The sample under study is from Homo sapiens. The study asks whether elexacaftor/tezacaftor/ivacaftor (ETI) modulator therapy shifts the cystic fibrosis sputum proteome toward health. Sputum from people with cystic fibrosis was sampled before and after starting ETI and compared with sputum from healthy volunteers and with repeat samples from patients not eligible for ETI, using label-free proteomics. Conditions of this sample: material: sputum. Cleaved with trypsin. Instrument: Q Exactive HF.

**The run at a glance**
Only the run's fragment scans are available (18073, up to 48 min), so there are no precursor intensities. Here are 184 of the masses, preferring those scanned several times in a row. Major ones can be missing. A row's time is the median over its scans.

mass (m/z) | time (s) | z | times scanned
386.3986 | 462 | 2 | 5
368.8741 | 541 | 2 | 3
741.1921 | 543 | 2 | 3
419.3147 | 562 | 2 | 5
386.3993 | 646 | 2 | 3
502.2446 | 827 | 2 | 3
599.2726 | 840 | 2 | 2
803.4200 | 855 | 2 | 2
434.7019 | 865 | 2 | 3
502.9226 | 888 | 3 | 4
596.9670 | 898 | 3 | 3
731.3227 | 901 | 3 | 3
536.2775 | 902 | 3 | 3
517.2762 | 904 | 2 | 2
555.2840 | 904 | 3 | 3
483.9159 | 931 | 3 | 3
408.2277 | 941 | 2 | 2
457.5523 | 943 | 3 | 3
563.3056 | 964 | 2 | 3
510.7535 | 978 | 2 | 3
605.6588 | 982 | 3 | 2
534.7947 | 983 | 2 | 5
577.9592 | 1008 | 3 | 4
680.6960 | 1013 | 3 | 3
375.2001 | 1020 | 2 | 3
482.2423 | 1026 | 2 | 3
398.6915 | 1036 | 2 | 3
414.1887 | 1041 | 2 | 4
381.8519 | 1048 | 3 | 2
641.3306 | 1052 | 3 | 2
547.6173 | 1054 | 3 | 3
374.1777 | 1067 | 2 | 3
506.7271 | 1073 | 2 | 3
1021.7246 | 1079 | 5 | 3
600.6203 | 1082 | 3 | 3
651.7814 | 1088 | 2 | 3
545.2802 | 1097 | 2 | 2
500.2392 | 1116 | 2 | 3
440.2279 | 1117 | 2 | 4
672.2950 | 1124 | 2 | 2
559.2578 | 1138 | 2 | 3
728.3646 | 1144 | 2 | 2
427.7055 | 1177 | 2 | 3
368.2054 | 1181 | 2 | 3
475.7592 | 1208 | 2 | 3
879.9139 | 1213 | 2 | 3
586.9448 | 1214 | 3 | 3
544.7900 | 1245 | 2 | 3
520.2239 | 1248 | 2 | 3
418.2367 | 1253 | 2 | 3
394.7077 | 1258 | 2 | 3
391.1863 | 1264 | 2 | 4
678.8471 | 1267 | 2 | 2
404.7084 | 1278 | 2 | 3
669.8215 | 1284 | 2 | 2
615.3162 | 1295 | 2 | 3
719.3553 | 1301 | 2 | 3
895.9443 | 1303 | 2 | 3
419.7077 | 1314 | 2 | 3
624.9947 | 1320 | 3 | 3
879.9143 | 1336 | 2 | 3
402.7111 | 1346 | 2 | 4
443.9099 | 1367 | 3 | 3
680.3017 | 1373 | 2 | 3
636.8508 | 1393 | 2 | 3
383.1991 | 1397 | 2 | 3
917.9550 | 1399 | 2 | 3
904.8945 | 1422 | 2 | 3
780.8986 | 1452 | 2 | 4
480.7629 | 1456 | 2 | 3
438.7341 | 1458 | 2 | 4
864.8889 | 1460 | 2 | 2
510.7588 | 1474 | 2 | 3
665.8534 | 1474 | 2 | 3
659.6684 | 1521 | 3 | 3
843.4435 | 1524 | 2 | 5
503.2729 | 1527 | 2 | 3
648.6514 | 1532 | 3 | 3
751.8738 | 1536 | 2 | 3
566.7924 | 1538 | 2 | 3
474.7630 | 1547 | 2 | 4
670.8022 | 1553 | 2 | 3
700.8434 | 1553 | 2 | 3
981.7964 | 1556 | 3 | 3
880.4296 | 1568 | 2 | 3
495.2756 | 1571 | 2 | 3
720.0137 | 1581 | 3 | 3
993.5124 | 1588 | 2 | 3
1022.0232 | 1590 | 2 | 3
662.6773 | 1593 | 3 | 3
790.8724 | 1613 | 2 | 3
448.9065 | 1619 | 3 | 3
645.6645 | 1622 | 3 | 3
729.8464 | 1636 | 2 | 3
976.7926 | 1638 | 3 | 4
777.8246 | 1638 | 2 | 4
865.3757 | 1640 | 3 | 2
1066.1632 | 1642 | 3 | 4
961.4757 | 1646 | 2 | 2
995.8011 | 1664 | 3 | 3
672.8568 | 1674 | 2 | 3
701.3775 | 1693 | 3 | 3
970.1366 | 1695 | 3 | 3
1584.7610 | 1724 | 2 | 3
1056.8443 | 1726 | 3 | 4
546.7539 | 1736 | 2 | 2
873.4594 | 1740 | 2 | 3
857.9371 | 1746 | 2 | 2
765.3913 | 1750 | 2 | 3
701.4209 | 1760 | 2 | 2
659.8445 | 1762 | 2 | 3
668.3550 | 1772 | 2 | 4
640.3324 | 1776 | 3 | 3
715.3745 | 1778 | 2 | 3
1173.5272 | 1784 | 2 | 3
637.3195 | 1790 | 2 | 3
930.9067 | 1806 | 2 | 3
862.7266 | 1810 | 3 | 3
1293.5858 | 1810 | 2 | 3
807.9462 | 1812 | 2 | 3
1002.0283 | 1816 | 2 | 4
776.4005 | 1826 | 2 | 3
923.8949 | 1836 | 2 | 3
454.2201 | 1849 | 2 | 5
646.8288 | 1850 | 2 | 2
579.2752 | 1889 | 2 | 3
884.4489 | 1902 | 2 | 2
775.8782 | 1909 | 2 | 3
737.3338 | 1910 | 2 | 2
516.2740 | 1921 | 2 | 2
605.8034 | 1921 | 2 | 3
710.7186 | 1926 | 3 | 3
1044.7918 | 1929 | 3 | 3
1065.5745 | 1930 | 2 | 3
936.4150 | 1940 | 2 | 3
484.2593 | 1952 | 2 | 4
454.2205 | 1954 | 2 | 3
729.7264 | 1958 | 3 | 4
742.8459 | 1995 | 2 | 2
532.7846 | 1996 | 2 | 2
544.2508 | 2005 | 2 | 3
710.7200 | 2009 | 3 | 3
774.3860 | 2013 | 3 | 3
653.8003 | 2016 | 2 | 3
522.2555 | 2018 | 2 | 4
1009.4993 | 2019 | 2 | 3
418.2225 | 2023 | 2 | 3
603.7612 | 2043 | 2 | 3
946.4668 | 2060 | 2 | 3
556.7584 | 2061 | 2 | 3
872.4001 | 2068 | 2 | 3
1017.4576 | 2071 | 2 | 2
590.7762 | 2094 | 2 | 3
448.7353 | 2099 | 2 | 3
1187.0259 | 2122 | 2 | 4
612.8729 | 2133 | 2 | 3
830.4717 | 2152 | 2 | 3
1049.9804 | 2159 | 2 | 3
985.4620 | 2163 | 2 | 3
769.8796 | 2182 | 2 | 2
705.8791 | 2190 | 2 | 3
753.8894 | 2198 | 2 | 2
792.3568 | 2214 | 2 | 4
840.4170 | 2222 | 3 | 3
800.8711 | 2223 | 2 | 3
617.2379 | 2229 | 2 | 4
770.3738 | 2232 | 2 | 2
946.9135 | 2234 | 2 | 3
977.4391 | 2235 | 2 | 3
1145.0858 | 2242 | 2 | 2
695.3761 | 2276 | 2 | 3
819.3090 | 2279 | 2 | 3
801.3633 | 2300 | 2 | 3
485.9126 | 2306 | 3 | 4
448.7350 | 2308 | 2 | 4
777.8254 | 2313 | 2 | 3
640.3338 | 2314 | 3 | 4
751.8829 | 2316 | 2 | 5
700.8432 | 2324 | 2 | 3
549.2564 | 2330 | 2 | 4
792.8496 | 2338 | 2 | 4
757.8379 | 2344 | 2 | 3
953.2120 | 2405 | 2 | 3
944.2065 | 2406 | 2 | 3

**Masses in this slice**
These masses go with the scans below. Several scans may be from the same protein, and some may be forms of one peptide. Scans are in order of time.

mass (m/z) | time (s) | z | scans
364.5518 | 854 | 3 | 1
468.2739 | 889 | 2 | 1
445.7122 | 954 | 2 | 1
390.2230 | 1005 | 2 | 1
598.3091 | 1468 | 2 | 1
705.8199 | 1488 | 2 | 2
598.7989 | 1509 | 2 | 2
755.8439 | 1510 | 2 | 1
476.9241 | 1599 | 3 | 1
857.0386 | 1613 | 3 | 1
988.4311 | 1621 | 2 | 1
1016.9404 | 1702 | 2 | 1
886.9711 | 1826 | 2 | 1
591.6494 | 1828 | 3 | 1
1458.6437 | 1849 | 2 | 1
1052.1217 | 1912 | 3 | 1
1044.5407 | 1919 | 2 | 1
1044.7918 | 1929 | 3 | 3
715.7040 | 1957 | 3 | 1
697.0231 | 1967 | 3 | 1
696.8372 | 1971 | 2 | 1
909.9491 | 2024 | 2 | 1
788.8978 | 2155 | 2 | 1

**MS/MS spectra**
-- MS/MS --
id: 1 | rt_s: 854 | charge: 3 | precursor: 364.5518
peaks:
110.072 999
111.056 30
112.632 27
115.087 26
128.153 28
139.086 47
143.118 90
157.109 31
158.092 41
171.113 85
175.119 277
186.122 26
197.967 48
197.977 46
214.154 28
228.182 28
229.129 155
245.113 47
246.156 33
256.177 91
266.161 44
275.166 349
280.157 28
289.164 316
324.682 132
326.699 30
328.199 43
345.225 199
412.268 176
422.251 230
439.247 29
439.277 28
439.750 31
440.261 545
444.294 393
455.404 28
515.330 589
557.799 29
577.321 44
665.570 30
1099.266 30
Annotated peaks: 175.119 y_1+, 246.156 y_2+, 345.225 y_3+, 444.294 y_4+, 515.330 y_5+, 326.699 y_6++, 256.177 b_2+, 440.261 b_4+, 577.321 b_5+, 289.164 b_5++, 324.682 b_6++, 157.109 y_1-H2O+, 158.092 y_1-NH3+, 229.129 y_2-NH3+, 328.199 y_3-NH3+, 422.251 b_4-H2O+, 280.157 b_5-H2O++, 228.182 a_2+, 412.268 a_4+, 143.118 internal AV-CO, 171.113 internal AV, 110.072 imm. H
Rank 1: RVPSHAVVAR, 99%

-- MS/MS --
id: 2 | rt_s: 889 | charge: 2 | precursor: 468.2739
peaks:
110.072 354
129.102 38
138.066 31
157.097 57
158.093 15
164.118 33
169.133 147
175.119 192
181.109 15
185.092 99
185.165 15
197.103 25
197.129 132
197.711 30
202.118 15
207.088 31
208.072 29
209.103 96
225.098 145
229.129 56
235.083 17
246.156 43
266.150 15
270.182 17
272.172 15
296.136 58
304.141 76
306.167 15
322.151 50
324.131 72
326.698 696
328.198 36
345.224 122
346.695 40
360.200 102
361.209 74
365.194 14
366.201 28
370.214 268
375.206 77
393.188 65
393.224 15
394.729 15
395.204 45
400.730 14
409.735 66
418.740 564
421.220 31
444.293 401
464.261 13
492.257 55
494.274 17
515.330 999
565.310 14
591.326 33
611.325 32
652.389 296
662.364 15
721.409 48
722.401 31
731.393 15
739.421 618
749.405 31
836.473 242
Compared with scan 1, the neutral mass is about 156.10 Da lighter. Recurring here: that scan's y_1+, y_2+, y_3+, y_4+, y_5+ and y_6++. Shifted by that mass: scan 1's b_5+ to 421.220 (b_4+ here).
Annotated peaks: 175.119 y_1+, 246.156 y_2+, 345.224 y_3+, 444.293 y_4+, 515.330 y_5+, 652.389 y_6+, 326.698 y_6++, 739.421 y_7+, 370.214 y_7++, 836.473 y_8+, 418.740 y_8++, 197.129 b_2+, 421.220 b_4+, 492.257 b_5+, 591.326 b_6+, 158.093 y_1-NH3+, 229.129 y_2-NH3+, 328.198 y_3-NH3+, 721.409 y_7-H2O+, 722.401 y_7-NH3+, 361.209 y_7-H2O++, 409.735 y_8-H2O++, 266.150 b_3-H2O+, 169.133 a_2+, 393.224 a_4+, 464.261 a_5+, 157.097 internal PS-CO, 181.109 internal HA-CO, 185.092 internal PS, 197.103 internal SH-CO, 207.088 internal SH-H2O, 209.103 internal HA, 225.098 internal SH, 270.182 internal AVV, 296.136 internal SHA, 304.141 internal PSH-H2O, 322.151 internal PSH, 393.188 internal PSHA, 395.204 internal SHAV, 110.072 imm. H
Rank 1: VPSHAVVAR, 99%

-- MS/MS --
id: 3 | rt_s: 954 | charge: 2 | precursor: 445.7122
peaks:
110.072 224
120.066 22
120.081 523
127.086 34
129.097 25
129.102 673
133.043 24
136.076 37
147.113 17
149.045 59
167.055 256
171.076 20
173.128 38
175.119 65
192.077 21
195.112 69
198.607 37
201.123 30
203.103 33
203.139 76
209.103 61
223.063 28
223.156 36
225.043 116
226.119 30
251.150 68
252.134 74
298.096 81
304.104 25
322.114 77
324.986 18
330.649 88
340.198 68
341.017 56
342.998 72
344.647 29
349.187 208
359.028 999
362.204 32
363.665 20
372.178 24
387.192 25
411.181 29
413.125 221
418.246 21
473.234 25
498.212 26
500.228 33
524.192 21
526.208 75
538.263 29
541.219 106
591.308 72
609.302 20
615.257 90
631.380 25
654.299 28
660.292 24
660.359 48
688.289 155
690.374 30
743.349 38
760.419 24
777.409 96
Annotated peaks: 203.139 y_2+, 340.198 y_3+, 500.228 y_4+, 615.257 y_5+, 743.349 y_6+, 372.178 y_6++, 688.289 b_5+, 344.647 b_5++, 363.665 y_6-NH3++, 660.292 a_5+, 411.181 internal C[Carbamidomethyl]HL, 413.125 internal DC[Carbamidomethyl]H, 526.208 internal DC[Carbamidomethyl]HL, 541.219 internal KDC[Carbamidomethyl]H, 110.072 imm. H, 120.081 imm. F, 133.043 imm. C(cam)
Rank 1: FKDC[Carbamidomethyl]HLA, 80%

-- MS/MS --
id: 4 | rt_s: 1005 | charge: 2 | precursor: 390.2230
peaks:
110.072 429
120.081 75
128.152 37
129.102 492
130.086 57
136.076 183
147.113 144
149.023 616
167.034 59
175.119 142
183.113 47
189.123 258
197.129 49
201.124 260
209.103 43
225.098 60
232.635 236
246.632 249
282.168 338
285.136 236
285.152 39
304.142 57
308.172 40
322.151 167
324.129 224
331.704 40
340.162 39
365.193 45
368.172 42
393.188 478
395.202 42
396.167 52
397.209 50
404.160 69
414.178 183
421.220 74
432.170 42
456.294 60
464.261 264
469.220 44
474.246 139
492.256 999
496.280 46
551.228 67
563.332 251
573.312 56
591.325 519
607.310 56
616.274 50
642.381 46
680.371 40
Compared with scan 2, this peptide measures about 156.10 Da lighter. The peaks in common include that scan's b_2+, b_4+, b_5+ and b_6+. Moved by the same mass: that scan's y_3+ to 189.123 (y_2+ here), y_8+ to 680.371 (y_7+ here).
Annotated peaks: 189.123 y_2+, 680.371 y_7+, 197.129 b_2+, 421.220 b_4+, 492.256 b_5+, 246.632 b_5++, 591.325 b_6+, 474.246 b_5-H2O+, 573.312 b_6-H2O+, 464.261 a_5+, 563.332 a_6+, 304.142 internal PSH-H2O, 308.172 internal HAV, 322.151 internal PSH, 393.188 internal PSHA, 395.202 internal SHAV, 110.072 imm. H
Rank 1: VPSHAVVA, 99%

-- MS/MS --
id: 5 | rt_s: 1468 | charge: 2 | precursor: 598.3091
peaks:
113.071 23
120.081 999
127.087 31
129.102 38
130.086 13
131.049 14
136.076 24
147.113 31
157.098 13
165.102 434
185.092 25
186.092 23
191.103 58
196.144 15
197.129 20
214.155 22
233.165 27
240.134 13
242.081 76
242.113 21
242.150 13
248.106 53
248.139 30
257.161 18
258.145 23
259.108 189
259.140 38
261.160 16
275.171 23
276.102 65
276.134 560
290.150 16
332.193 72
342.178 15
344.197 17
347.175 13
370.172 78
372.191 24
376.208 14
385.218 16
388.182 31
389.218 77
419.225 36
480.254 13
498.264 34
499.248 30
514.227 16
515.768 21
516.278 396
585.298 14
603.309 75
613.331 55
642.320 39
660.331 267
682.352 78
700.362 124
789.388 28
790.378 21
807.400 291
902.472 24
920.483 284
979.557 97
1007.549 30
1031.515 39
Annotated peaks: 147.113 y_1+, 275.171 y_2+, 332.193 y_3+, 419.225 y_4+, 516.278 y_5+, 603.309 y_6+, 660.331 y_7+, 807.400 y_8+, 920.483 y_9+, 276.134 b_2+, 389.218 b_3+, 129.102 y_1-H2O+, 130.086 y_1-NH3+, 257.161 y_2-H2O+, 258.145 y_2-NH3+, 498.264 y_5-H2O+, 499.248 y_5-NH3+, 585.298 y_6-H2O+, 642.320 y_7-H2O+, 789.388 y_8-H2O+, 790.378 y_8-NH3+, 902.472 y_9-H2O+, 515.768 y_10-H2O++, 259.108 b_2-NH3+, 372.191 b_3-NH3+, 248.139 a_2+, 157.098 internal SP-CO, 185.092 internal SP, 214.155 internal QL-CO, 233.165 internal LF-CO, 242.113 internal GSP, 242.150 internal QL, 261.160 internal LF, 370.172 internal PSGQ, 120.081 imm. F
Rank 1: FQLFGSPSGQK, 99%

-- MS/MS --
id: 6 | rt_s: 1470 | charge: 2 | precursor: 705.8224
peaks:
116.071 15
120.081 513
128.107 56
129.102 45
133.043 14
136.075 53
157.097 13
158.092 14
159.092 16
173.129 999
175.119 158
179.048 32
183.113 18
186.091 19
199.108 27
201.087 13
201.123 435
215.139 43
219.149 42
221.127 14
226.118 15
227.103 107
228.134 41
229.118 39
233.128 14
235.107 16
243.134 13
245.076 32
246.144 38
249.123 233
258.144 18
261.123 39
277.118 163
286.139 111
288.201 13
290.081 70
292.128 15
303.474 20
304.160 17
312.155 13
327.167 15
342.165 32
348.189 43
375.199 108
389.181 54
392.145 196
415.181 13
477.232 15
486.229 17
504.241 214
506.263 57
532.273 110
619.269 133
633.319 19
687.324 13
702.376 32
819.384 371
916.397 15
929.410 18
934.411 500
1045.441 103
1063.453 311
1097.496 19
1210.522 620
Annotated peaks: 175.119 y_1+, 304.160 y_2+, 375.199 y_3+, 504.241 y_4+, 619.269 y_5+, 819.384 y_7+, 934.411 y_8+, 1063.453 y_9+, 1210.522 y_10+, 201.123 b_2+, 348.189 b_3+, 477.232 b_4+, 158.092 y_1-NH3+, 486.229 y_4-H2O+, 916.397 y_8-H2O+, 1045.441 y_9-H2O+, 183.113 b_2-H2O+, 173.129 a_2+, 201.087 internal EA, 229.118 internal DL, 245.076 internal ED, 249.123 internal FE-CO, 277.118 internal FE, 392.145 internal FED, 120.081 imm. F
Rank 1: TVFEDLSDEAER, 99%

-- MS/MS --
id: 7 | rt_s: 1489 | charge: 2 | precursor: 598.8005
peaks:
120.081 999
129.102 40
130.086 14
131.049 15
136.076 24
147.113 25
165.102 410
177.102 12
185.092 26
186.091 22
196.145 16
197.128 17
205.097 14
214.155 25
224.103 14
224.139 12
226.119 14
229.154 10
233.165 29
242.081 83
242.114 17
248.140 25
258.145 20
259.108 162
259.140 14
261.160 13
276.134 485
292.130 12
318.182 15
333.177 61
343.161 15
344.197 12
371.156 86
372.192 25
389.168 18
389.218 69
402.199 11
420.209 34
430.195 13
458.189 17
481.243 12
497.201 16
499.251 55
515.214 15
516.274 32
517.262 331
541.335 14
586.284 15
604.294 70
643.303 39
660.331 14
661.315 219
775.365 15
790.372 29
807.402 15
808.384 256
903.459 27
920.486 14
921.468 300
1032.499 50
Relative to scan 5, the neutral mass is about 0.98 Da heavier. Shared peaks include scan 5's b_2+, b_3+ and y_1+. Shifted by that mass: that scan's y_3+ to 333.177, y_4+ to 420.209, y_5+ to 517.262, y_6+ to 604.294, y_7+ to 661.315.
Annotated peaks: 147.113 y_1+, 333.177 y_3+, 420.209 y_4+, 517.262 y_5+, 604.294 y_6+, 661.315 y_7+, 808.384 y_8+, 921.468 y_9+, 276.134 b_2+, 389.218 b_3+, 129.102 y_1-H2O+, 130.086 y_1-NH3+, 258.145 y_2-H2O+, 402.199 y_4-H2O+, 499.251 y_5-H2O+, 586.284 y_6-H2O+, 643.303 y_7-H2O+, 790.372 y_8-H2O+, 903.459 y_9-H2O+, 1032.499 y_10-NH3+, 259.108 b_2-NH3+, 372.192 b_3-NH3+, 248.140 a_2+, 177.102 internal FG-CO, 185.092 internal SP, 205.097 internal FG, 224.103 internal GSP-H2O, 233.165 internal LF-CO, 242.114 internal GSP, 261.160 internal LF, 292.130 internal FGS, 318.182 internal LFG, 371.156 internal PSGQ[Deamidated], 120.081 imm. F
Rank 1: FQLFGSPSGQ[Deamidated]K, 98%

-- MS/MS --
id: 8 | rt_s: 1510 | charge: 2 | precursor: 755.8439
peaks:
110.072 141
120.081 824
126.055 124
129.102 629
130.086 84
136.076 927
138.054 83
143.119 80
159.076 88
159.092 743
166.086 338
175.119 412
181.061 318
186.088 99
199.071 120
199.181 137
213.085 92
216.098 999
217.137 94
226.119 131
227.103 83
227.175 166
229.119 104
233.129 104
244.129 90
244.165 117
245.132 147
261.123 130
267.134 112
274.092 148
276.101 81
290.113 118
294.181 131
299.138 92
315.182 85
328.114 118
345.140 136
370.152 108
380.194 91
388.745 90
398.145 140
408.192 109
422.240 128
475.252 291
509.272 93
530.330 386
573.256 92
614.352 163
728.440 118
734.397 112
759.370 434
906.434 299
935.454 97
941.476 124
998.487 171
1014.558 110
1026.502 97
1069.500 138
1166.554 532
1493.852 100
Annotated peaks: 294.181 y_2+, 422.240 y_4+, 509.272 y_5+, 759.370 y_7+, 906.434 y_8+, 1069.500 y_9+, 1166.554 y_10+, 216.098 b_2+, 345.140 b_3+, 129.102 y_1-H2O+, 130.086 y_1-NH3+, 199.071 b_2-NH3+, 328.114 b_3-NH3+, 227.103 internal EP, 233.129 internal PY-CO, 261.123 internal PY, 408.192 internal PYF, 120.081 imm. F, 136.076 imm. Y
Rank 1: SQEPYFSYSGAFK, 99%

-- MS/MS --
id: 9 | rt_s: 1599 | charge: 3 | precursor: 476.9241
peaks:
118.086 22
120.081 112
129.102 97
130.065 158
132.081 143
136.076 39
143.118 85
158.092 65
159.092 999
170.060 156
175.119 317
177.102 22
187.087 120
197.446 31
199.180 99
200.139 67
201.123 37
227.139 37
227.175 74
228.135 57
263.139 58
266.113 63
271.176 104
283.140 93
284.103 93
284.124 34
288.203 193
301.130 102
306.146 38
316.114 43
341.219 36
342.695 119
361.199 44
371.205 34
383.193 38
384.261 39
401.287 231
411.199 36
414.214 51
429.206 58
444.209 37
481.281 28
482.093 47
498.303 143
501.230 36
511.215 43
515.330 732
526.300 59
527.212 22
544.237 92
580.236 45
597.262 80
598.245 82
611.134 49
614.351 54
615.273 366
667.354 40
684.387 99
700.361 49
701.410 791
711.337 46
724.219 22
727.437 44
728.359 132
Annotated peaks: 175.119 y_1+, 288.203 y_2+, 401.287 y_3+, 515.330 y_4+, 701.410 y_5+, 429.206 b_4+, 544.237 b_5+, 615.273 b_6+, 728.359 b_7+, 158.092 y_1-NH3+, 271.176 y_2-NH3+, 384.261 y_3-NH3+, 498.303 y_4-NH3+, 684.387 y_5-NH3+, 342.695 y_5-NH3++, 283.140 b_3-NH3+, 411.199 b_4-H2O+, 527.212 b_5-NH3+, 597.262 b_6-H2O+, 598.245 b_6-NH3+, 711.337 b_7-NH3+, 700.361 a_7+, 199.180 internal LL-CO, 200.139 internal NL-CO, 227.175 internal LL, 228.135 internal NL, 301.130 internal WN, 316.114 internal EDA, 341.219 internal NLL, 371.205 internal AIW, 414.214 internal IWN, 444.209 internal KEDA, 159.092 imm. W
Rank 1: NGKEDAIWNLLR, 99%

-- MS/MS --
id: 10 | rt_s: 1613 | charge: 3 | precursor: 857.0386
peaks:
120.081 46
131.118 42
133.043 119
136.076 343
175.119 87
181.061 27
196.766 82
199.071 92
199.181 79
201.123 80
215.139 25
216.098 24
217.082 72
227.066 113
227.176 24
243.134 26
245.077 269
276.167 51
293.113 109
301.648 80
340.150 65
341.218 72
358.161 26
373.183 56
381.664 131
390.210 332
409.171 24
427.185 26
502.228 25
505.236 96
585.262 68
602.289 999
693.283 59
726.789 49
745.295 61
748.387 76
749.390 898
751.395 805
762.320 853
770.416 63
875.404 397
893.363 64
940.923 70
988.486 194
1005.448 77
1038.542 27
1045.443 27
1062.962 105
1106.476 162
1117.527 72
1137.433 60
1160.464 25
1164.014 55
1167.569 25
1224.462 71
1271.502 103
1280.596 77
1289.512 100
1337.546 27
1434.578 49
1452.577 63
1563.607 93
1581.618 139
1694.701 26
Annotated peaks: 175.119 y_1+, 276.167 y_2+, 390.210 y_3+, 505.236 y_4+, 602.289 y_5+, 301.648 y_5++, 762.320 y_6+, 381.664 y_6++, 875.404 y_7+, 988.486 y_8+, 1117.527 y_9+, 1280.596 y_10+, 940.923 y_15++, 1005.448 y_16++, 1062.962 y_17++, 1106.476 y_18++, 245.077 b_2+, 358.161 b_3+, 1045.443 b_9+, 1160.464 b_10+, 1289.512 b_11+, 1452.577 b_12+, 726.789 b_12++, 1581.618 b_13+, 1694.701 b_14+, 373.183 y_3-NH3+, 585.262 y_5-NH3+, 745.295 y_6-NH3+, 227.066 b_2-H2O+, 340.150 b_3-H2O+, 427.185 b_4-H2O+, 1271.502 b_11-H2O+, 1434.578 b_12-H2O+, 1563.607 b_13-H2O+, 217.082 a_2+, 199.181 internal LL-CO, 201.123 internal LS, 215.139 internal EL-CO, 216.098 internal NT, 227.176 internal LL, 243.134 internal EL, 293.113 internal EY, 133.043 imm. C(cam), 136.076 imm. Y
Rank 1: EDLSDEAERDEYELLC[Carbamidomethyl]PDNTR, 99%

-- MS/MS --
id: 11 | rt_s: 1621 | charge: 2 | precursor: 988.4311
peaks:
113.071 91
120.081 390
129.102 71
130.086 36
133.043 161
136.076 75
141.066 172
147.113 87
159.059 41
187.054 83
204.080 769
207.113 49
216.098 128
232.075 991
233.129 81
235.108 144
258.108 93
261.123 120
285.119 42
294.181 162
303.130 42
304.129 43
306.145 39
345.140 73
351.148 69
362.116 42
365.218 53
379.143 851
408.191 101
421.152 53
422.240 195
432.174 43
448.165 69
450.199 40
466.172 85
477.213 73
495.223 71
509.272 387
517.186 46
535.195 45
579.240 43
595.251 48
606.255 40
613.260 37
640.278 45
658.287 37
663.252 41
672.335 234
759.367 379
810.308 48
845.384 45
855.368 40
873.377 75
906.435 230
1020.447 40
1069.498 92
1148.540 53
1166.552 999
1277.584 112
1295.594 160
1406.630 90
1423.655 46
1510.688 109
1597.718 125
Relative to scan 8, this peptide measures about 465.17 Da heavier. The peaks in common include scan 8's y_2+, y_4+, y_5+, y_7+, y_8+, y_9+ and y_10+. Moved by the same mass: that scan's b_3+ to 810.308 (b_7+ here).
Annotated peaks: 147.113 y_1+, 294.181 y_2+, 365.218 y_3+, 422.240 y_4+, 509.272 y_5+, 672.335 y_6+, 759.367 y_7+, 906.435 y_8+, 1069.498 y_9+, 1166.552 y_10+, 1295.594 y_11+, 1423.655 y_12+, 1510.688 y_13+, 1597.718 y_14+, 232.075 b_2+, 379.143 b_3+, 466.172 b_4+, 810.308 b_7+, 129.102 y_1-H2O+, 130.086 y_1-NH3+, 1148.540 y_10-H2O+, 1277.584 y_11-H2O+, 1406.630 y_12-NH3+, 448.165 b_4-H2O+, 535.195 b_5-H2O+, 663.252 b_6-H2O+, 133.043 a_1+, 204.080 a_2+, 351.148 a_3+, 207.113 internal FS-CO, 216.098 internal SQ, 233.129 internal PY-CO, 235.108 internal FS, 258.108 internal QE, 261.123 internal PY, 285.119 internal SSQ-H2O, 303.130 internal SSQ, 306.145 internal AFS, 345.140 internal SQE, 408.191 internal PYF, 432.174 internal SSQE, 450.199 internal FSSQ, 495.223 internal PYFS, 658.287 internal PYFSY, 120.081 imm. F, 136.076 imm. Y
Rank 1: C[Carbamidomethyl]AFSSQEPYFSYSGAFK, 99%

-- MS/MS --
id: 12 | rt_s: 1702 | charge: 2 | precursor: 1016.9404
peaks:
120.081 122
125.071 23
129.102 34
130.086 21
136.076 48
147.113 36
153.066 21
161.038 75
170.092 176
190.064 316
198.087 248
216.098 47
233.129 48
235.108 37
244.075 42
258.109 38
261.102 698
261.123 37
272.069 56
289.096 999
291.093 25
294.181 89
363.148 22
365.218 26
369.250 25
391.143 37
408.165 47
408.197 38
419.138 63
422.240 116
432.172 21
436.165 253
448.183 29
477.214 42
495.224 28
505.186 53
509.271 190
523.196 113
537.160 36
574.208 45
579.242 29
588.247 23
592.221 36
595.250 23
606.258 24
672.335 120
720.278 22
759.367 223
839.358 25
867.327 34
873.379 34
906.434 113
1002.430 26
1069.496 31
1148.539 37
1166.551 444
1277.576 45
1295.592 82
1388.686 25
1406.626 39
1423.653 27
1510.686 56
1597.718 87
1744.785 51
Annotated peaks: 147.113 y_1+, 294.181 y_2+, 365.218 y_3+, 422.240 y_4+, 509.271 y_5+, 672.335 y_6+, 759.367 y_7+, 906.434 y_8+, 1069.496 y_9+, 1166.551 y_10+, 1295.592 y_11+, 1423.653 y_12+, 1510.686 y_13+, 1597.718 y_14+, 1744.785 y_15+, 289.096 b_2+, 436.165 b_3+, 523.196 b_4+, 867.327 b_7+, 129.102 y_1-H2O+, 130.086 y_1-NH3+, 1148.539 y_10-H2O+, 1277.576 y_11-H2O+, 1406.626 y_12-NH3+, 505.186 b_4-H2O+, 592.221 b_5-H2O+, 720.278 b_6-H2O+, 190.064 a_1+, 261.102 a_2+, 198.087 internal SQ-H2O, 216.098 internal SQ, 233.129 internal PY-CO, 235.108 internal FS, 258.109 internal QE, 261.123 internal PY, 432.172 internal SSQE, 495.224 internal PYFS, 120.081 imm. F, 136.076 imm. Y
Rank 1: [Carbamidomethyl]-C[Carbamidomethyl]AFSSQEPYFSYSGAFK, 50%

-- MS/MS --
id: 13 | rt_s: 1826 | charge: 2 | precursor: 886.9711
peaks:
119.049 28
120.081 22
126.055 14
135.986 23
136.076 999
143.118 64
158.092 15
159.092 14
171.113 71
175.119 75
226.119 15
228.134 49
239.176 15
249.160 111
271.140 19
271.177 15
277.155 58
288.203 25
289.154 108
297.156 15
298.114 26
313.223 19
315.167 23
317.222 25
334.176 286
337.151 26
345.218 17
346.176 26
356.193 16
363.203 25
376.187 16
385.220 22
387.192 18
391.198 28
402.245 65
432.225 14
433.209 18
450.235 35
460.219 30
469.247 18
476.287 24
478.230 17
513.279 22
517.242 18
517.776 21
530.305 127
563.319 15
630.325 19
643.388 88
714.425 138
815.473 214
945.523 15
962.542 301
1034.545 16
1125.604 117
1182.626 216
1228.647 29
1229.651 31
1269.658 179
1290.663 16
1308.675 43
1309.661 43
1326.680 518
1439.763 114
Annotated peaks: 175.119 y_1+, 288.203 y_2+, 402.245 y_3+, 530.305 y_4+, 643.388 y_5+, 714.425 y_6+, 815.473 y_7+, 962.542 y_8+, 1125.604 y_9+, 1182.626 y_10+, 1269.658 y_11+, 1326.680 y_12+, 1439.763 y_13+, 171.113 b_2+, 334.176 b_3+, 158.092 y_1-NH3+, 271.177 y_2-NH3+, 385.220 y_3-NH3+, 513.279 y_4-NH3+, 945.523 y_8-NH3+, 1308.675 y_12-H2O+, 1309.661 y_12-NH3+, 630.325 b_7-H2O+, 143.118 a_2+, 228.134 internal NL, 249.160 internal LY-CO, 277.155 internal LY, 315.167 internal LGSG, 356.193 internal IQN, 120.081 imm. F, 136.076 imm. Y
Rank 1: GLYLGSGYFTAIQNLR, 99%

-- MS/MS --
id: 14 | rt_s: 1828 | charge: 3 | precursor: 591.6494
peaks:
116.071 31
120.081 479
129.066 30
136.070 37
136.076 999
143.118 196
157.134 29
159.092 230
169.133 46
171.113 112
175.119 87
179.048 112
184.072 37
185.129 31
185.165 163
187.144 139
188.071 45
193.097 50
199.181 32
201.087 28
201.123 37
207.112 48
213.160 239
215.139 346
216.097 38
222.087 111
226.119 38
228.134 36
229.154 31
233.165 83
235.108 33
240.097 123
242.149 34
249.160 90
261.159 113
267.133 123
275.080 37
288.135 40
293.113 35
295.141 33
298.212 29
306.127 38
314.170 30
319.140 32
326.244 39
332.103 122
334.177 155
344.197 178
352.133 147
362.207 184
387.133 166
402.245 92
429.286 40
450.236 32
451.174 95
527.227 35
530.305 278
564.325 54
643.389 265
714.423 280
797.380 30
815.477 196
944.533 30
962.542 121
Same neutral mass as scan 13, in a different charge state and at about the same time. Shared peaks include scan 13's b_3+, y_1+, y_3+, y_4+, y_5+, y_6+, y_7+ and y_8+.
Annotated peaks: 175.119 y_1+, 402.245 y_3+, 530.305 y_4+, 643.389 y_5+, 714.423 y_6+, 815.477 y_7+, 962.542 y_8+, 171.113 b_2+, 334.177 b_3+, 944.533 y_8-H2O+, 143.118 a_2+, 157.134 internal AI-CO, 185.129 internal AI, 228.134 internal NL, 242.149 internal IQ, 120.081 imm. F, 136.076 imm. Y
Rank 1: GLYLGSGYFTAIQNLR, 99%

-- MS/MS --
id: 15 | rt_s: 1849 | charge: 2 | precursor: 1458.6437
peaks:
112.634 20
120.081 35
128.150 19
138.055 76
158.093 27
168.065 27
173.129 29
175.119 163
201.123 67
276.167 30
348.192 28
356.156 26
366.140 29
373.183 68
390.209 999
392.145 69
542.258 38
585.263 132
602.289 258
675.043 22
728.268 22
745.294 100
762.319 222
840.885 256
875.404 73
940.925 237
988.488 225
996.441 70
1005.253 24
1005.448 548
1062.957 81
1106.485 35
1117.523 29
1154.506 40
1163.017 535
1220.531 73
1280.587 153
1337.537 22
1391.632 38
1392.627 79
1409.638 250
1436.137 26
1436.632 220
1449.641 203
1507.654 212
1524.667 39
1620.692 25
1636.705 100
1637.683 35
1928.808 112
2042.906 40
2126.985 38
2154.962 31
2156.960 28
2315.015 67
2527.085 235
Against scan 10, this peptide measures about 347.18 Da heavier. Shared peaks include that scan's y_7+, y_8+, y_9+, y_10+, y_15++, y_16++, y_17++ and y_18++. Shifted by that mass: that scan's b_9+ to 1392.627 (b_12+ here), b_10+ to 1507.654 (b_13+ here), b_11+ to 1636.705 (b_14+ here), b_13+ to 1928.808 (b_16+ here).
Annotated peaks: 175.119 y_1+, 276.167 y_2+, 390.209 y_3+, 602.289 y_5+, 762.319 y_6+, 875.404 y_7+, 988.488 y_8+, 1117.523 y_9+, 1280.587 y_10+, 1409.638 y_11+, 1524.667 y_12+, 840.885 y_13++, 940.925 y_15++, 1005.448 y_16++, 1062.957 y_17++, 1106.485 y_18++, 1163.017 y_19++, 1220.531 y_20++, 201.123 b_2+, 348.192 b_3+, 1392.627 b_12+, 1507.654 b_13+, 1636.705 b_14+, 1928.808 b_16+, 2154.962 b_18+, 2315.015 b_19+, 2527.085 b_21+, 158.093 y_1-NH3+, 373.183 y_3-NH3+, 585.263 y_5-NH3+, 745.294 y_6-NH3+, 1391.632 y_11-H2O+, 996.441 y_16-H2O++, 1154.506 y_19-NH3++, 173.129 a_2+, 2126.985 a_18+, 1449.641 precursor-H2O++, 392.145 internal FED, 120.081 imm. F
Rank 1: TVFEDLSDEAERDEYELLC[Carbamidomethyl]PDNTR, 99%

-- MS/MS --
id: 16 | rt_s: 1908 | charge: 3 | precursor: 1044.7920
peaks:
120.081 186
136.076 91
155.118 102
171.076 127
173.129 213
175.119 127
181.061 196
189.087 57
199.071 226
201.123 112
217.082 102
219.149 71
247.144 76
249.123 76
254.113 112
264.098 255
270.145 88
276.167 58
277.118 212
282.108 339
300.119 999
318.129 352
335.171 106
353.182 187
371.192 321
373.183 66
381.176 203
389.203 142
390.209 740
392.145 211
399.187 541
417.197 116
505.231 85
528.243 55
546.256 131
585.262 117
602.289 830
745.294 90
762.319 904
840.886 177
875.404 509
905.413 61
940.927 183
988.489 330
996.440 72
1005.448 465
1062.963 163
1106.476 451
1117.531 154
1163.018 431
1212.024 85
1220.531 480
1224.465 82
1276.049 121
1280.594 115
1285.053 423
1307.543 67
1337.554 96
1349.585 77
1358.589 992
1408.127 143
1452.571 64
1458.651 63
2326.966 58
Against scan 15, the neutral mass is about 216.08 Da heavier. The peaks in common include scan 15's y_10+, y_13++, y_15++, y_16++, y_17++, y_18++, y_19++ and y_20++. Shifted by that mass: that scan's b_2+ to 417.197 (b_4+ here).
Annotated peaks: 175.119 y_1+, 276.167 y_2+, 390.209 y_3+, 505.231 y_4+, 602.289 y_5+, 762.319 y_6+, 875.404 y_7+, 988.489 y_8+, 1117.531 y_9+, 1280.594 y_10+, 840.886 y_13++, 905.413 y_14++, 940.927 y_15++, 1005.448 y_16++, 1062.963 y_17++, 1106.476 y_18++, 1163.018 y_19++, 1220.531 y_20++, 1285.053 y_21++, 1358.589 y_22++, 1408.127 y_23++, 1458.651 y_24++, 217.082 b_2+, 318.129 b_3+, 417.197 b_4+, 373.183 y_3-NH3+, 585.262 y_5-NH3+, 745.294 y_6-NH3+, 996.440 y_16-H2O++, 1212.024 y_20-NH3++, 1276.049 y_21-H2O++, 1349.585 y_22-H2O++, 199.071 b_2-H2O+, 300.119 b_3-H2O+, 399.187 b_4-H2O+, 546.256 b_5-H2O+, 189.087 a_2+, 389.203 a_4+, 173.129 internal TV-CO, 201.123 internal TV, 219.149 internal VF-CO, 247.144 internal VF, 249.123 internal FE-CO, 277.118 internal FE, 392.145 internal FED, 120.081 imm. F, 136.076 imm. Y
Rank 1: ESTVFEDLSDEAERDEYELLC[Carbamidomethyl]PDNTR, 99%

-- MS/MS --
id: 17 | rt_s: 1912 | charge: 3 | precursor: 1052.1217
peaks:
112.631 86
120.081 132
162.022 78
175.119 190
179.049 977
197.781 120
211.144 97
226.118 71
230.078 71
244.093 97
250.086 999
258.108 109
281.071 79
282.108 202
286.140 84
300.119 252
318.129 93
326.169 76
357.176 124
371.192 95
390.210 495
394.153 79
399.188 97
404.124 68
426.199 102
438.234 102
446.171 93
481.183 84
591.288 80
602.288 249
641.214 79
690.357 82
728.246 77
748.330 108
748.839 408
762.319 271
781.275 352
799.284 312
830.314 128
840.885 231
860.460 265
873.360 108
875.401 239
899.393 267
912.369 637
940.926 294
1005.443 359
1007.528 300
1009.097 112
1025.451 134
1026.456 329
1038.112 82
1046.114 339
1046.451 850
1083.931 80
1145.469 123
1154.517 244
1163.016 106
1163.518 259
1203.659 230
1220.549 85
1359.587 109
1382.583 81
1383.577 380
Relative to scan 16, the neutral mass is about 21.99 Da heavier. Recurring here: scan 16's y_3+, y_5+, y_6+, y_7+, y_13++, y_15++, y_16++ and y_19++.
Annotated peaks: 175.119 y_1+, 390.210 y_3+, 602.288 y_5+, 762.319 y_6+, 875.401 y_7+, 840.885 y_13++, 940.926 y_15++, 1005.443 y_16++, 1163.016 y_19++, 1009.097 y_25+++, 318.129 b_3+, 830.314 b_7+, 1145.469 b_10+, 873.360 b_15++, 1083.931 b_18++, 300.119 b_3-H2O+, 399.188 b_4-H2O+, 1046.114 precursor-H2O+++, 1046.451 precursor-NH3+++, 120.081 imm. F, 1163.518 y_19++ isotope
Rank 1: ESTVFEDLSDEAERDEYELLC[Carbamidomethyl]PDNTR with a sodium ion in place of a proton (+21.982 Da); the site is not settled, 90%

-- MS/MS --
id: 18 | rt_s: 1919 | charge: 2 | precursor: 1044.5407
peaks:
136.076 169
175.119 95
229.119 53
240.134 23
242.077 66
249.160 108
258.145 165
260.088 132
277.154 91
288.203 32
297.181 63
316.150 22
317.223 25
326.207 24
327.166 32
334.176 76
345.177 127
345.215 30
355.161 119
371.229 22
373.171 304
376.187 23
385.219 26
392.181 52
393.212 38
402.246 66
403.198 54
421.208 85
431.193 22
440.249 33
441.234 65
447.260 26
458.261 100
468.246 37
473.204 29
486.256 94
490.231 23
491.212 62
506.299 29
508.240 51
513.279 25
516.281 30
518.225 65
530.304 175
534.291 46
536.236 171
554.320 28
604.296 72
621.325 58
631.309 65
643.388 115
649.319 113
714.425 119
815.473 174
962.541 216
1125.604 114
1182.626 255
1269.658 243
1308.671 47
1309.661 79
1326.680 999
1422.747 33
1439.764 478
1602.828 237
Against scan 13, the neutral mass is about 315.14 Da heavier. Recurring here: scan 13's y_6+, y_7+, y_8+, y_9+, y_10+, y_11+, y_12+ and y_13+. Shifted by that mass: that scan's b_2+ to 486.256 (b_5+ here), b_3+ to 649.319 (b_6+ here).
Annotated peaks: 175.119 y_1+, 288.203 y_2+, 402.246 y_3+, 530.304 y_4+, 643.388 y_5+, 714.425 y_6+, 815.473 y_7+, 962.541 y_8+, 1125.604 y_9+, 1182.626 y_10+, 1269.658 y_11+, 1326.680 y_12+, 1439.764 y_13+, 1602.828 y_14+, 229.119 b_2+, 316.150 b_3+, 373.171 b_4+, 486.256 b_5+, 649.319 b_6+, 385.219 y_3-NH3+, 513.279 y_4-NH3+, 1308.671 y_12-H2O+, 1309.661 y_12-NH3+, 1422.747 y_13-NH3+, 355.161 b_4-H2O+, 468.246 b_5-H2O+, 631.309 b_6-H2O+, 345.177 a_4+, 458.261 a_5+, 621.325 a_6+, 240.134 internal SGL-H2O, 242.077 internal DSG-H2O, 249.160 internal LY-CO, 258.145 internal SGL, 260.088 internal DSG, 277.154 internal LY, 334.176 internal GLY, 421.208 internal SGLY, 447.260 internal GLYL, 136.076 imm. Y
Rank 1: IDSGLYLGSGYFTAIQNLR, 99%

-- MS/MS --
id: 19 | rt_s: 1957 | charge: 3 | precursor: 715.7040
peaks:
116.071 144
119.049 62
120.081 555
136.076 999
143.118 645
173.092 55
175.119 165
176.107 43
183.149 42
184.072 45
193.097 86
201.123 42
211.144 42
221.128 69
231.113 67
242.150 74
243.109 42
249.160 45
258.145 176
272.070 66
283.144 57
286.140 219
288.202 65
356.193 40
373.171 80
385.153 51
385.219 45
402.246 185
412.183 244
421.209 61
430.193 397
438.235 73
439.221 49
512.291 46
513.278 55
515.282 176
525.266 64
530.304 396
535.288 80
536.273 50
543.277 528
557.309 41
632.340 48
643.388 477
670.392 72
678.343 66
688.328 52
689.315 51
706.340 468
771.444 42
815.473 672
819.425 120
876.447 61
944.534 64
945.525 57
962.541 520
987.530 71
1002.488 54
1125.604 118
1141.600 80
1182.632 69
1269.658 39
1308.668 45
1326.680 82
Relative to scan 18, the neutral mass is about 57.02 Da heavier. Shared peaks include that scan's y_4+, y_5+, y_7+, y_8+, y_9+, y_10+, y_11+ and y_12+. Shifted by that mass: that scan's b_2+ to 286.140, b_3+ to 373.171, b_4+ to 430.193, b_5+ to 543.277, b_6+ to 706.340.
Annotated peaks: 175.119 y_1+, 288.202 y_2+, 402.246 y_3+, 530.304 y_4+, 643.388 y_5+, 815.473 y_7+, 962.541 y_8+, 1125.604 y_9+, 1182.632 y_10+, 1269.658 y_11+, 1326.680 y_12+, 286.140 b_2+, 373.171 b_3+, 430.193 b_4+, 543.277 b_5+, 706.340 b_6+, 819.425 b_7+, 876.447 b_8+, 385.219 y_3-NH3+, 512.291 y_4-H2O+, 513.278 y_4-NH3+, 944.534 y_8-H2O+, 1308.668 y_12-H2O+, 412.183 b_4-H2O+, 525.266 b_5-H2O+, 688.328 b_6-H2O+, 1002.488 b_10-H2O+, 143.118 a_1+, 258.145 a_2+, 515.282 a_5+, 678.343 a_6+, 173.092 internal TA, 242.150 internal IQ, 243.109 internal QN, 356.193 internal IQN, 421.209 internal SGLY, 120.081 imm. F, 136.076 imm. Y
Rank 1: [Carbamidomethyl]-IDSGLYLGSGYFTAIQNLR, 70%

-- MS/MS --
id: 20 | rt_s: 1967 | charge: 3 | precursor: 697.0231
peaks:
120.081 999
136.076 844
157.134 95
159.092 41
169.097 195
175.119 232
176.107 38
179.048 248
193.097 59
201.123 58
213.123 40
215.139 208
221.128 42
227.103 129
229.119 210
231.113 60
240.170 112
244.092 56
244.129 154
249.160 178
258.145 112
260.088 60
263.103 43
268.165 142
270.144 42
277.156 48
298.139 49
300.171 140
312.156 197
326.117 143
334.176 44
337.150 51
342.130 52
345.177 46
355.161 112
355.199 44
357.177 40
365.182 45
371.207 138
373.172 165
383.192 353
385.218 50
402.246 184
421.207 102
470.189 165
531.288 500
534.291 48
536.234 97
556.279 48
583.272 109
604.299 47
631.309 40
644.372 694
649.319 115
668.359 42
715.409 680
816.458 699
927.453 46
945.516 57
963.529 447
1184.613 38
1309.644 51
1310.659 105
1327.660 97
Compared with scan 18, the neutral mass is about 0.98 Da heavier. Recurring here: scan 18's b_2+, b_4+, b_6+, y_1+ and y_3+. Moved by the same mass: scan 18's y_4+ to 531.288, y_5+ to 644.372, y_6+ to 715.409, y_7+ to 816.458, y_8+ to 963.529.
Annotated peaks: 175.119 y_1+, 402.246 y_3+, 531.288 y_4+, 644.372 y_5+, 715.409 y_6+, 816.458 y_7+, 963.529 y_8+, 1327.660 y_12+, 229.119 b_2+, 373.172 b_4+, 649.319 b_6+, 385.218 y_3-NH3+, 945.516 y_8-H2O+, 1309.644 y_12-H2O+, 298.139 b_3-H2O+, 355.161 b_4-H2O+, 631.309 b_6-H2O+, 201.123 a_2+, 345.177 a_4+, 244.092 internal Q[Deamidated]N, 249.160 internal LY-CO, 258.145 internal SGL, 260.088 internal DSG, 277.156 internal LY, 334.176 internal GLY, 357.177 internal IQ[Deamidated]N, 421.207 internal SGLY, 120.081 imm. F, 136.076 imm. Y
Rank 1: IDSGLYLGSGYFTAIQ[Deamidated]NLR, 99%

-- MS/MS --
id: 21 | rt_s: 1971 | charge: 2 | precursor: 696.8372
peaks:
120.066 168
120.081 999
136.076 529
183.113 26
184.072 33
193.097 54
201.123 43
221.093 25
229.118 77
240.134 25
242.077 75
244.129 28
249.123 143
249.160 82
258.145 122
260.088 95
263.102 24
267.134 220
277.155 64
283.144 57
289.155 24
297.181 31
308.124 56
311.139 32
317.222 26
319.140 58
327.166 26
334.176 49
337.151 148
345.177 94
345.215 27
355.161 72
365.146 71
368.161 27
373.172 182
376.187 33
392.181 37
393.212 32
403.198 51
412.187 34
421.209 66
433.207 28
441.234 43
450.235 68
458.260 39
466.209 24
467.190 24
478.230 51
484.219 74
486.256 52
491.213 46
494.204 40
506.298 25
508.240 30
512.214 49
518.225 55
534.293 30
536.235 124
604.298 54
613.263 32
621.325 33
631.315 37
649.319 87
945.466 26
Compared with scan 18, the neutral mass is about 695.41 Da lighter. Recurring here: scan 18's b_2+, b_4+, b_5+ and b_6+. Shifted by that mass: that scan's y_7+ to 120.066 (y_1+ here), y_8+ to 267.134 (y_2+ here).
Annotated peaks: 120.066 y_1+, 267.134 y_2+, 229.118 b_2+, 373.172 b_4+, 486.256 b_5+, 649.319 b_6+, 249.123 y_2-H2O+, 412.187 y_3-H2O+, 613.263 y_6-H2O+, 355.161 b_4-H2O+, 631.315 b_6-H2O+, 945.466 b_10-H2O+, 201.123 a_2+, 345.177 a_4+, 458.260 a_5+, 621.325 a_6+, 193.097 internal GY-CO, 221.093 internal GY, 240.134 internal SGL-H2O, 242.077 internal DSG-H2O, 249.160 internal LY-CO, 258.145 internal SGL, 260.088 internal DSG, 277.155 internal LY, 283.144 internal YF-CO, 308.124 internal SGY, 311.139 internal YF, 334.176 internal GLY, 365.146 internal GSGY, 368.161 internal GYF, 421.209 internal SGLY, 120.081 imm. F, 136.076 imm. Y
Rank 1: IDSGLYLGSGYFT, 99%

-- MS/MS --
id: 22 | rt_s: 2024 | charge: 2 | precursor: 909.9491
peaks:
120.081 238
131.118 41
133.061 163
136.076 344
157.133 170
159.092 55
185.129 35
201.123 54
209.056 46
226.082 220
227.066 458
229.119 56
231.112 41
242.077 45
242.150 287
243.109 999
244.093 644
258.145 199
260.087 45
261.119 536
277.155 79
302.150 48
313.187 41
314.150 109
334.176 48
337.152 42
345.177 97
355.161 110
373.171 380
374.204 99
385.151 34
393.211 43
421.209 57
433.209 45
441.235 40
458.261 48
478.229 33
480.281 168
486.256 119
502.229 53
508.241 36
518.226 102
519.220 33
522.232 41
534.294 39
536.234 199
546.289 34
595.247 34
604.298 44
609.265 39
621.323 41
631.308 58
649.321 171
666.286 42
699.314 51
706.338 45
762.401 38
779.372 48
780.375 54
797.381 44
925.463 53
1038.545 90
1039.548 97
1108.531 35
Relative to scan 18, the neutral mass is about 269.18 Da lighter. Recurring here: that scan's b_2+, b_4+, b_5+ and b_6+. Shifted by that mass: scan 18's y_3+ to 133.061 (y_1+ here), y_4+ to 261.119 (y_2+ here), y_5+ to 374.204 (y_3+ here), y_7+ to 546.289 (y_5+ here).
Annotated peaks: 133.061 y_1+, 261.119 y_2+, 374.204 y_3+, 546.289 y_5+, 229.119 b_2+, 373.171 b_4+, 486.256 b_5+, 649.321 b_6+, 762.401 b_7+, 243.109 y_2-H2O+, 244.093 y_2-NH3+, 355.161 b_4-H2O+, 631.308 b_6-H2O+, 1108.531 b_11-H2O+, 201.123 a_2+, 345.177 a_4+, 458.261 a_5+, 621.323 a_6+, 242.077 internal DSG-H2O, 258.145 internal SGL, 260.087 internal DSG, 313.187 internal AIQ, 334.176 internal GLY, 421.209 internal SGLY, 120.081 imm. F, 136.076 imm. Y
Rank 1: IDSGLYLGSGYFTAIQN, 99%

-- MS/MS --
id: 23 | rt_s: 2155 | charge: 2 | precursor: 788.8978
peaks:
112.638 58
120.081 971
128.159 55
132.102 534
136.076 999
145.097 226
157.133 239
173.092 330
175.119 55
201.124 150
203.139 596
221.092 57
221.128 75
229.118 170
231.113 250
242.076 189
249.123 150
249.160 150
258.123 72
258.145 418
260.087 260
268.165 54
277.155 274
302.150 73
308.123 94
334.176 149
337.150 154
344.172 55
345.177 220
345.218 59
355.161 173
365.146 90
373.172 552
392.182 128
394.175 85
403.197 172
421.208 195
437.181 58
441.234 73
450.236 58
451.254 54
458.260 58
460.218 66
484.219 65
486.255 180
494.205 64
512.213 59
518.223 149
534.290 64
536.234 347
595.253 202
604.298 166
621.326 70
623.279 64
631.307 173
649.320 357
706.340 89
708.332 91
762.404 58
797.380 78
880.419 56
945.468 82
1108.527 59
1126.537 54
Against scan 21, this peptide measures about 184.12 Da heavier. Recurring here: that scan's b_2+, b_4+, b_5+ and b_6+. Moved by the same mass: that scan's y_2+ to 451.254 (y_4+ here).
Annotated peaks: 132.102 y_1+, 203.139 y_2+, 451.254 y_4+, 229.118 b_2+, 373.172 b_4+, 486.255 b_5+, 649.320 b_6+, 762.404 b_7+, 1126.537 b_11+, 797.380 y_8-H2O+, 355.161 b_4-H2O+, 631.307 b_6-H2O+, 945.468 b_10-H2O+, 1108.527 b_11-H2O+, 201.124 a_2+, 345.177 a_4+, 458.260 a_5+, 621.326 a_6+, 145.097 internal TA-CO, 173.092 internal TA, 221.092 internal GY, 221.128 internal FT-CO, 231.113 internal FT-H2O, 242.076 internal DSG-H2O, 249.123 internal FT, 249.160 internal LY-CO, 258.145 internal SGL, 260.087 internal DSG, 277.155 internal LY, 308.123 internal SGY, 334.176 internal GLY, 365.146 internal GSGY, 421.208 internal SGLY, 120.081 imm. F, 136.076 imm. Y
Rank 1: IDSGLYLGSGYFTAI, 99%

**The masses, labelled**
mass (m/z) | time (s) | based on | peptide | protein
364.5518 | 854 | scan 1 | RVPSHAVVAR | LTF
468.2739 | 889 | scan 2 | VPSHAVVAR | LTF
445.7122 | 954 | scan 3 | FKDC[Carbamidomethyl]HLA (uncertain) | LTF, if the peptide is right
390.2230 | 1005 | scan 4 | VPSHAVVA | LTF
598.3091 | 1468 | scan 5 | FQLFGSPSGQK | LTF
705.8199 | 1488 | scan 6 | TVFEDLSDEAER | LTF
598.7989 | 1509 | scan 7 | FQLFGSPSGQ[Deamidated]K | LTF
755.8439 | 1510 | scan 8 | SQEPYFSYSGAFK | LTF
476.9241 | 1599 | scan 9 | NGKEDAIWNLLR | LTF
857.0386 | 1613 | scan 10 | EDLSDEAERDEYELLC[Carbamidomethyl]PDNTR | LTF
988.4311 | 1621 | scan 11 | C[Carbamidomethyl]AFSSQEPYFSYSGAFK | LTF
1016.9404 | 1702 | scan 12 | [Carbamidomethyl]-C[Carbamidomethyl]AFSSQEPYFSYSGAFK (only a guess) | LTF, if the peptide is right
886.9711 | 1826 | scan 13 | GLYLGSGYFTAIQNLR | LTF
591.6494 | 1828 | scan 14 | GLYLGSGYFTAIQNLR | LTF
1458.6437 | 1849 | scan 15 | TVFEDLSDEAERDEYELLC[Carbamidomethyl]PDNTR | LTF
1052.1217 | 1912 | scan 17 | ESTVFEDLSDEAERDEYELLC[Carbamidomethyl]PDNTR plus a sodium ion in place of a proton (+21.982 Da), site not determined | LTF
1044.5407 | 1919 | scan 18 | IDSGLYLGSGYFTAIQNLR | LTF
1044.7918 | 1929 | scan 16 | ESTVFEDLSDEAERDEYELLC[Carbamidomethyl]PDNTR | LTF
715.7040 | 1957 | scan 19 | [Carbamidomethyl]-IDSGLYLGSGYFTAIQNLR (uncertain) | LTF, if the peptide is right
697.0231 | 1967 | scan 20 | IDSGLYLGSGYFTAIQ[Deamidated]NLR | LTF
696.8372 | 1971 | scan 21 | IDSGLYLGSGYFT | LTF
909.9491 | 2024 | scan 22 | IDSGLYLGSGYFTAIQN | LTF
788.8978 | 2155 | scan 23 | IDSGLYLGSGYFTAI | LTF

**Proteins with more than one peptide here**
- Scans 1, 2, 4, 5, 6, 7, 8, 9, 10, 11, 13, 14, 15, 16, 17, 18, 20, 21, 22 and 23: 16 peptides of Lactotransferrin (LTF, P02788). These scans cover residues 200-216, 230-255, 268-277, 280-291, 305-315 and 333-351 of its 710 residues. Scans 3, 12 and 19 may belong here too.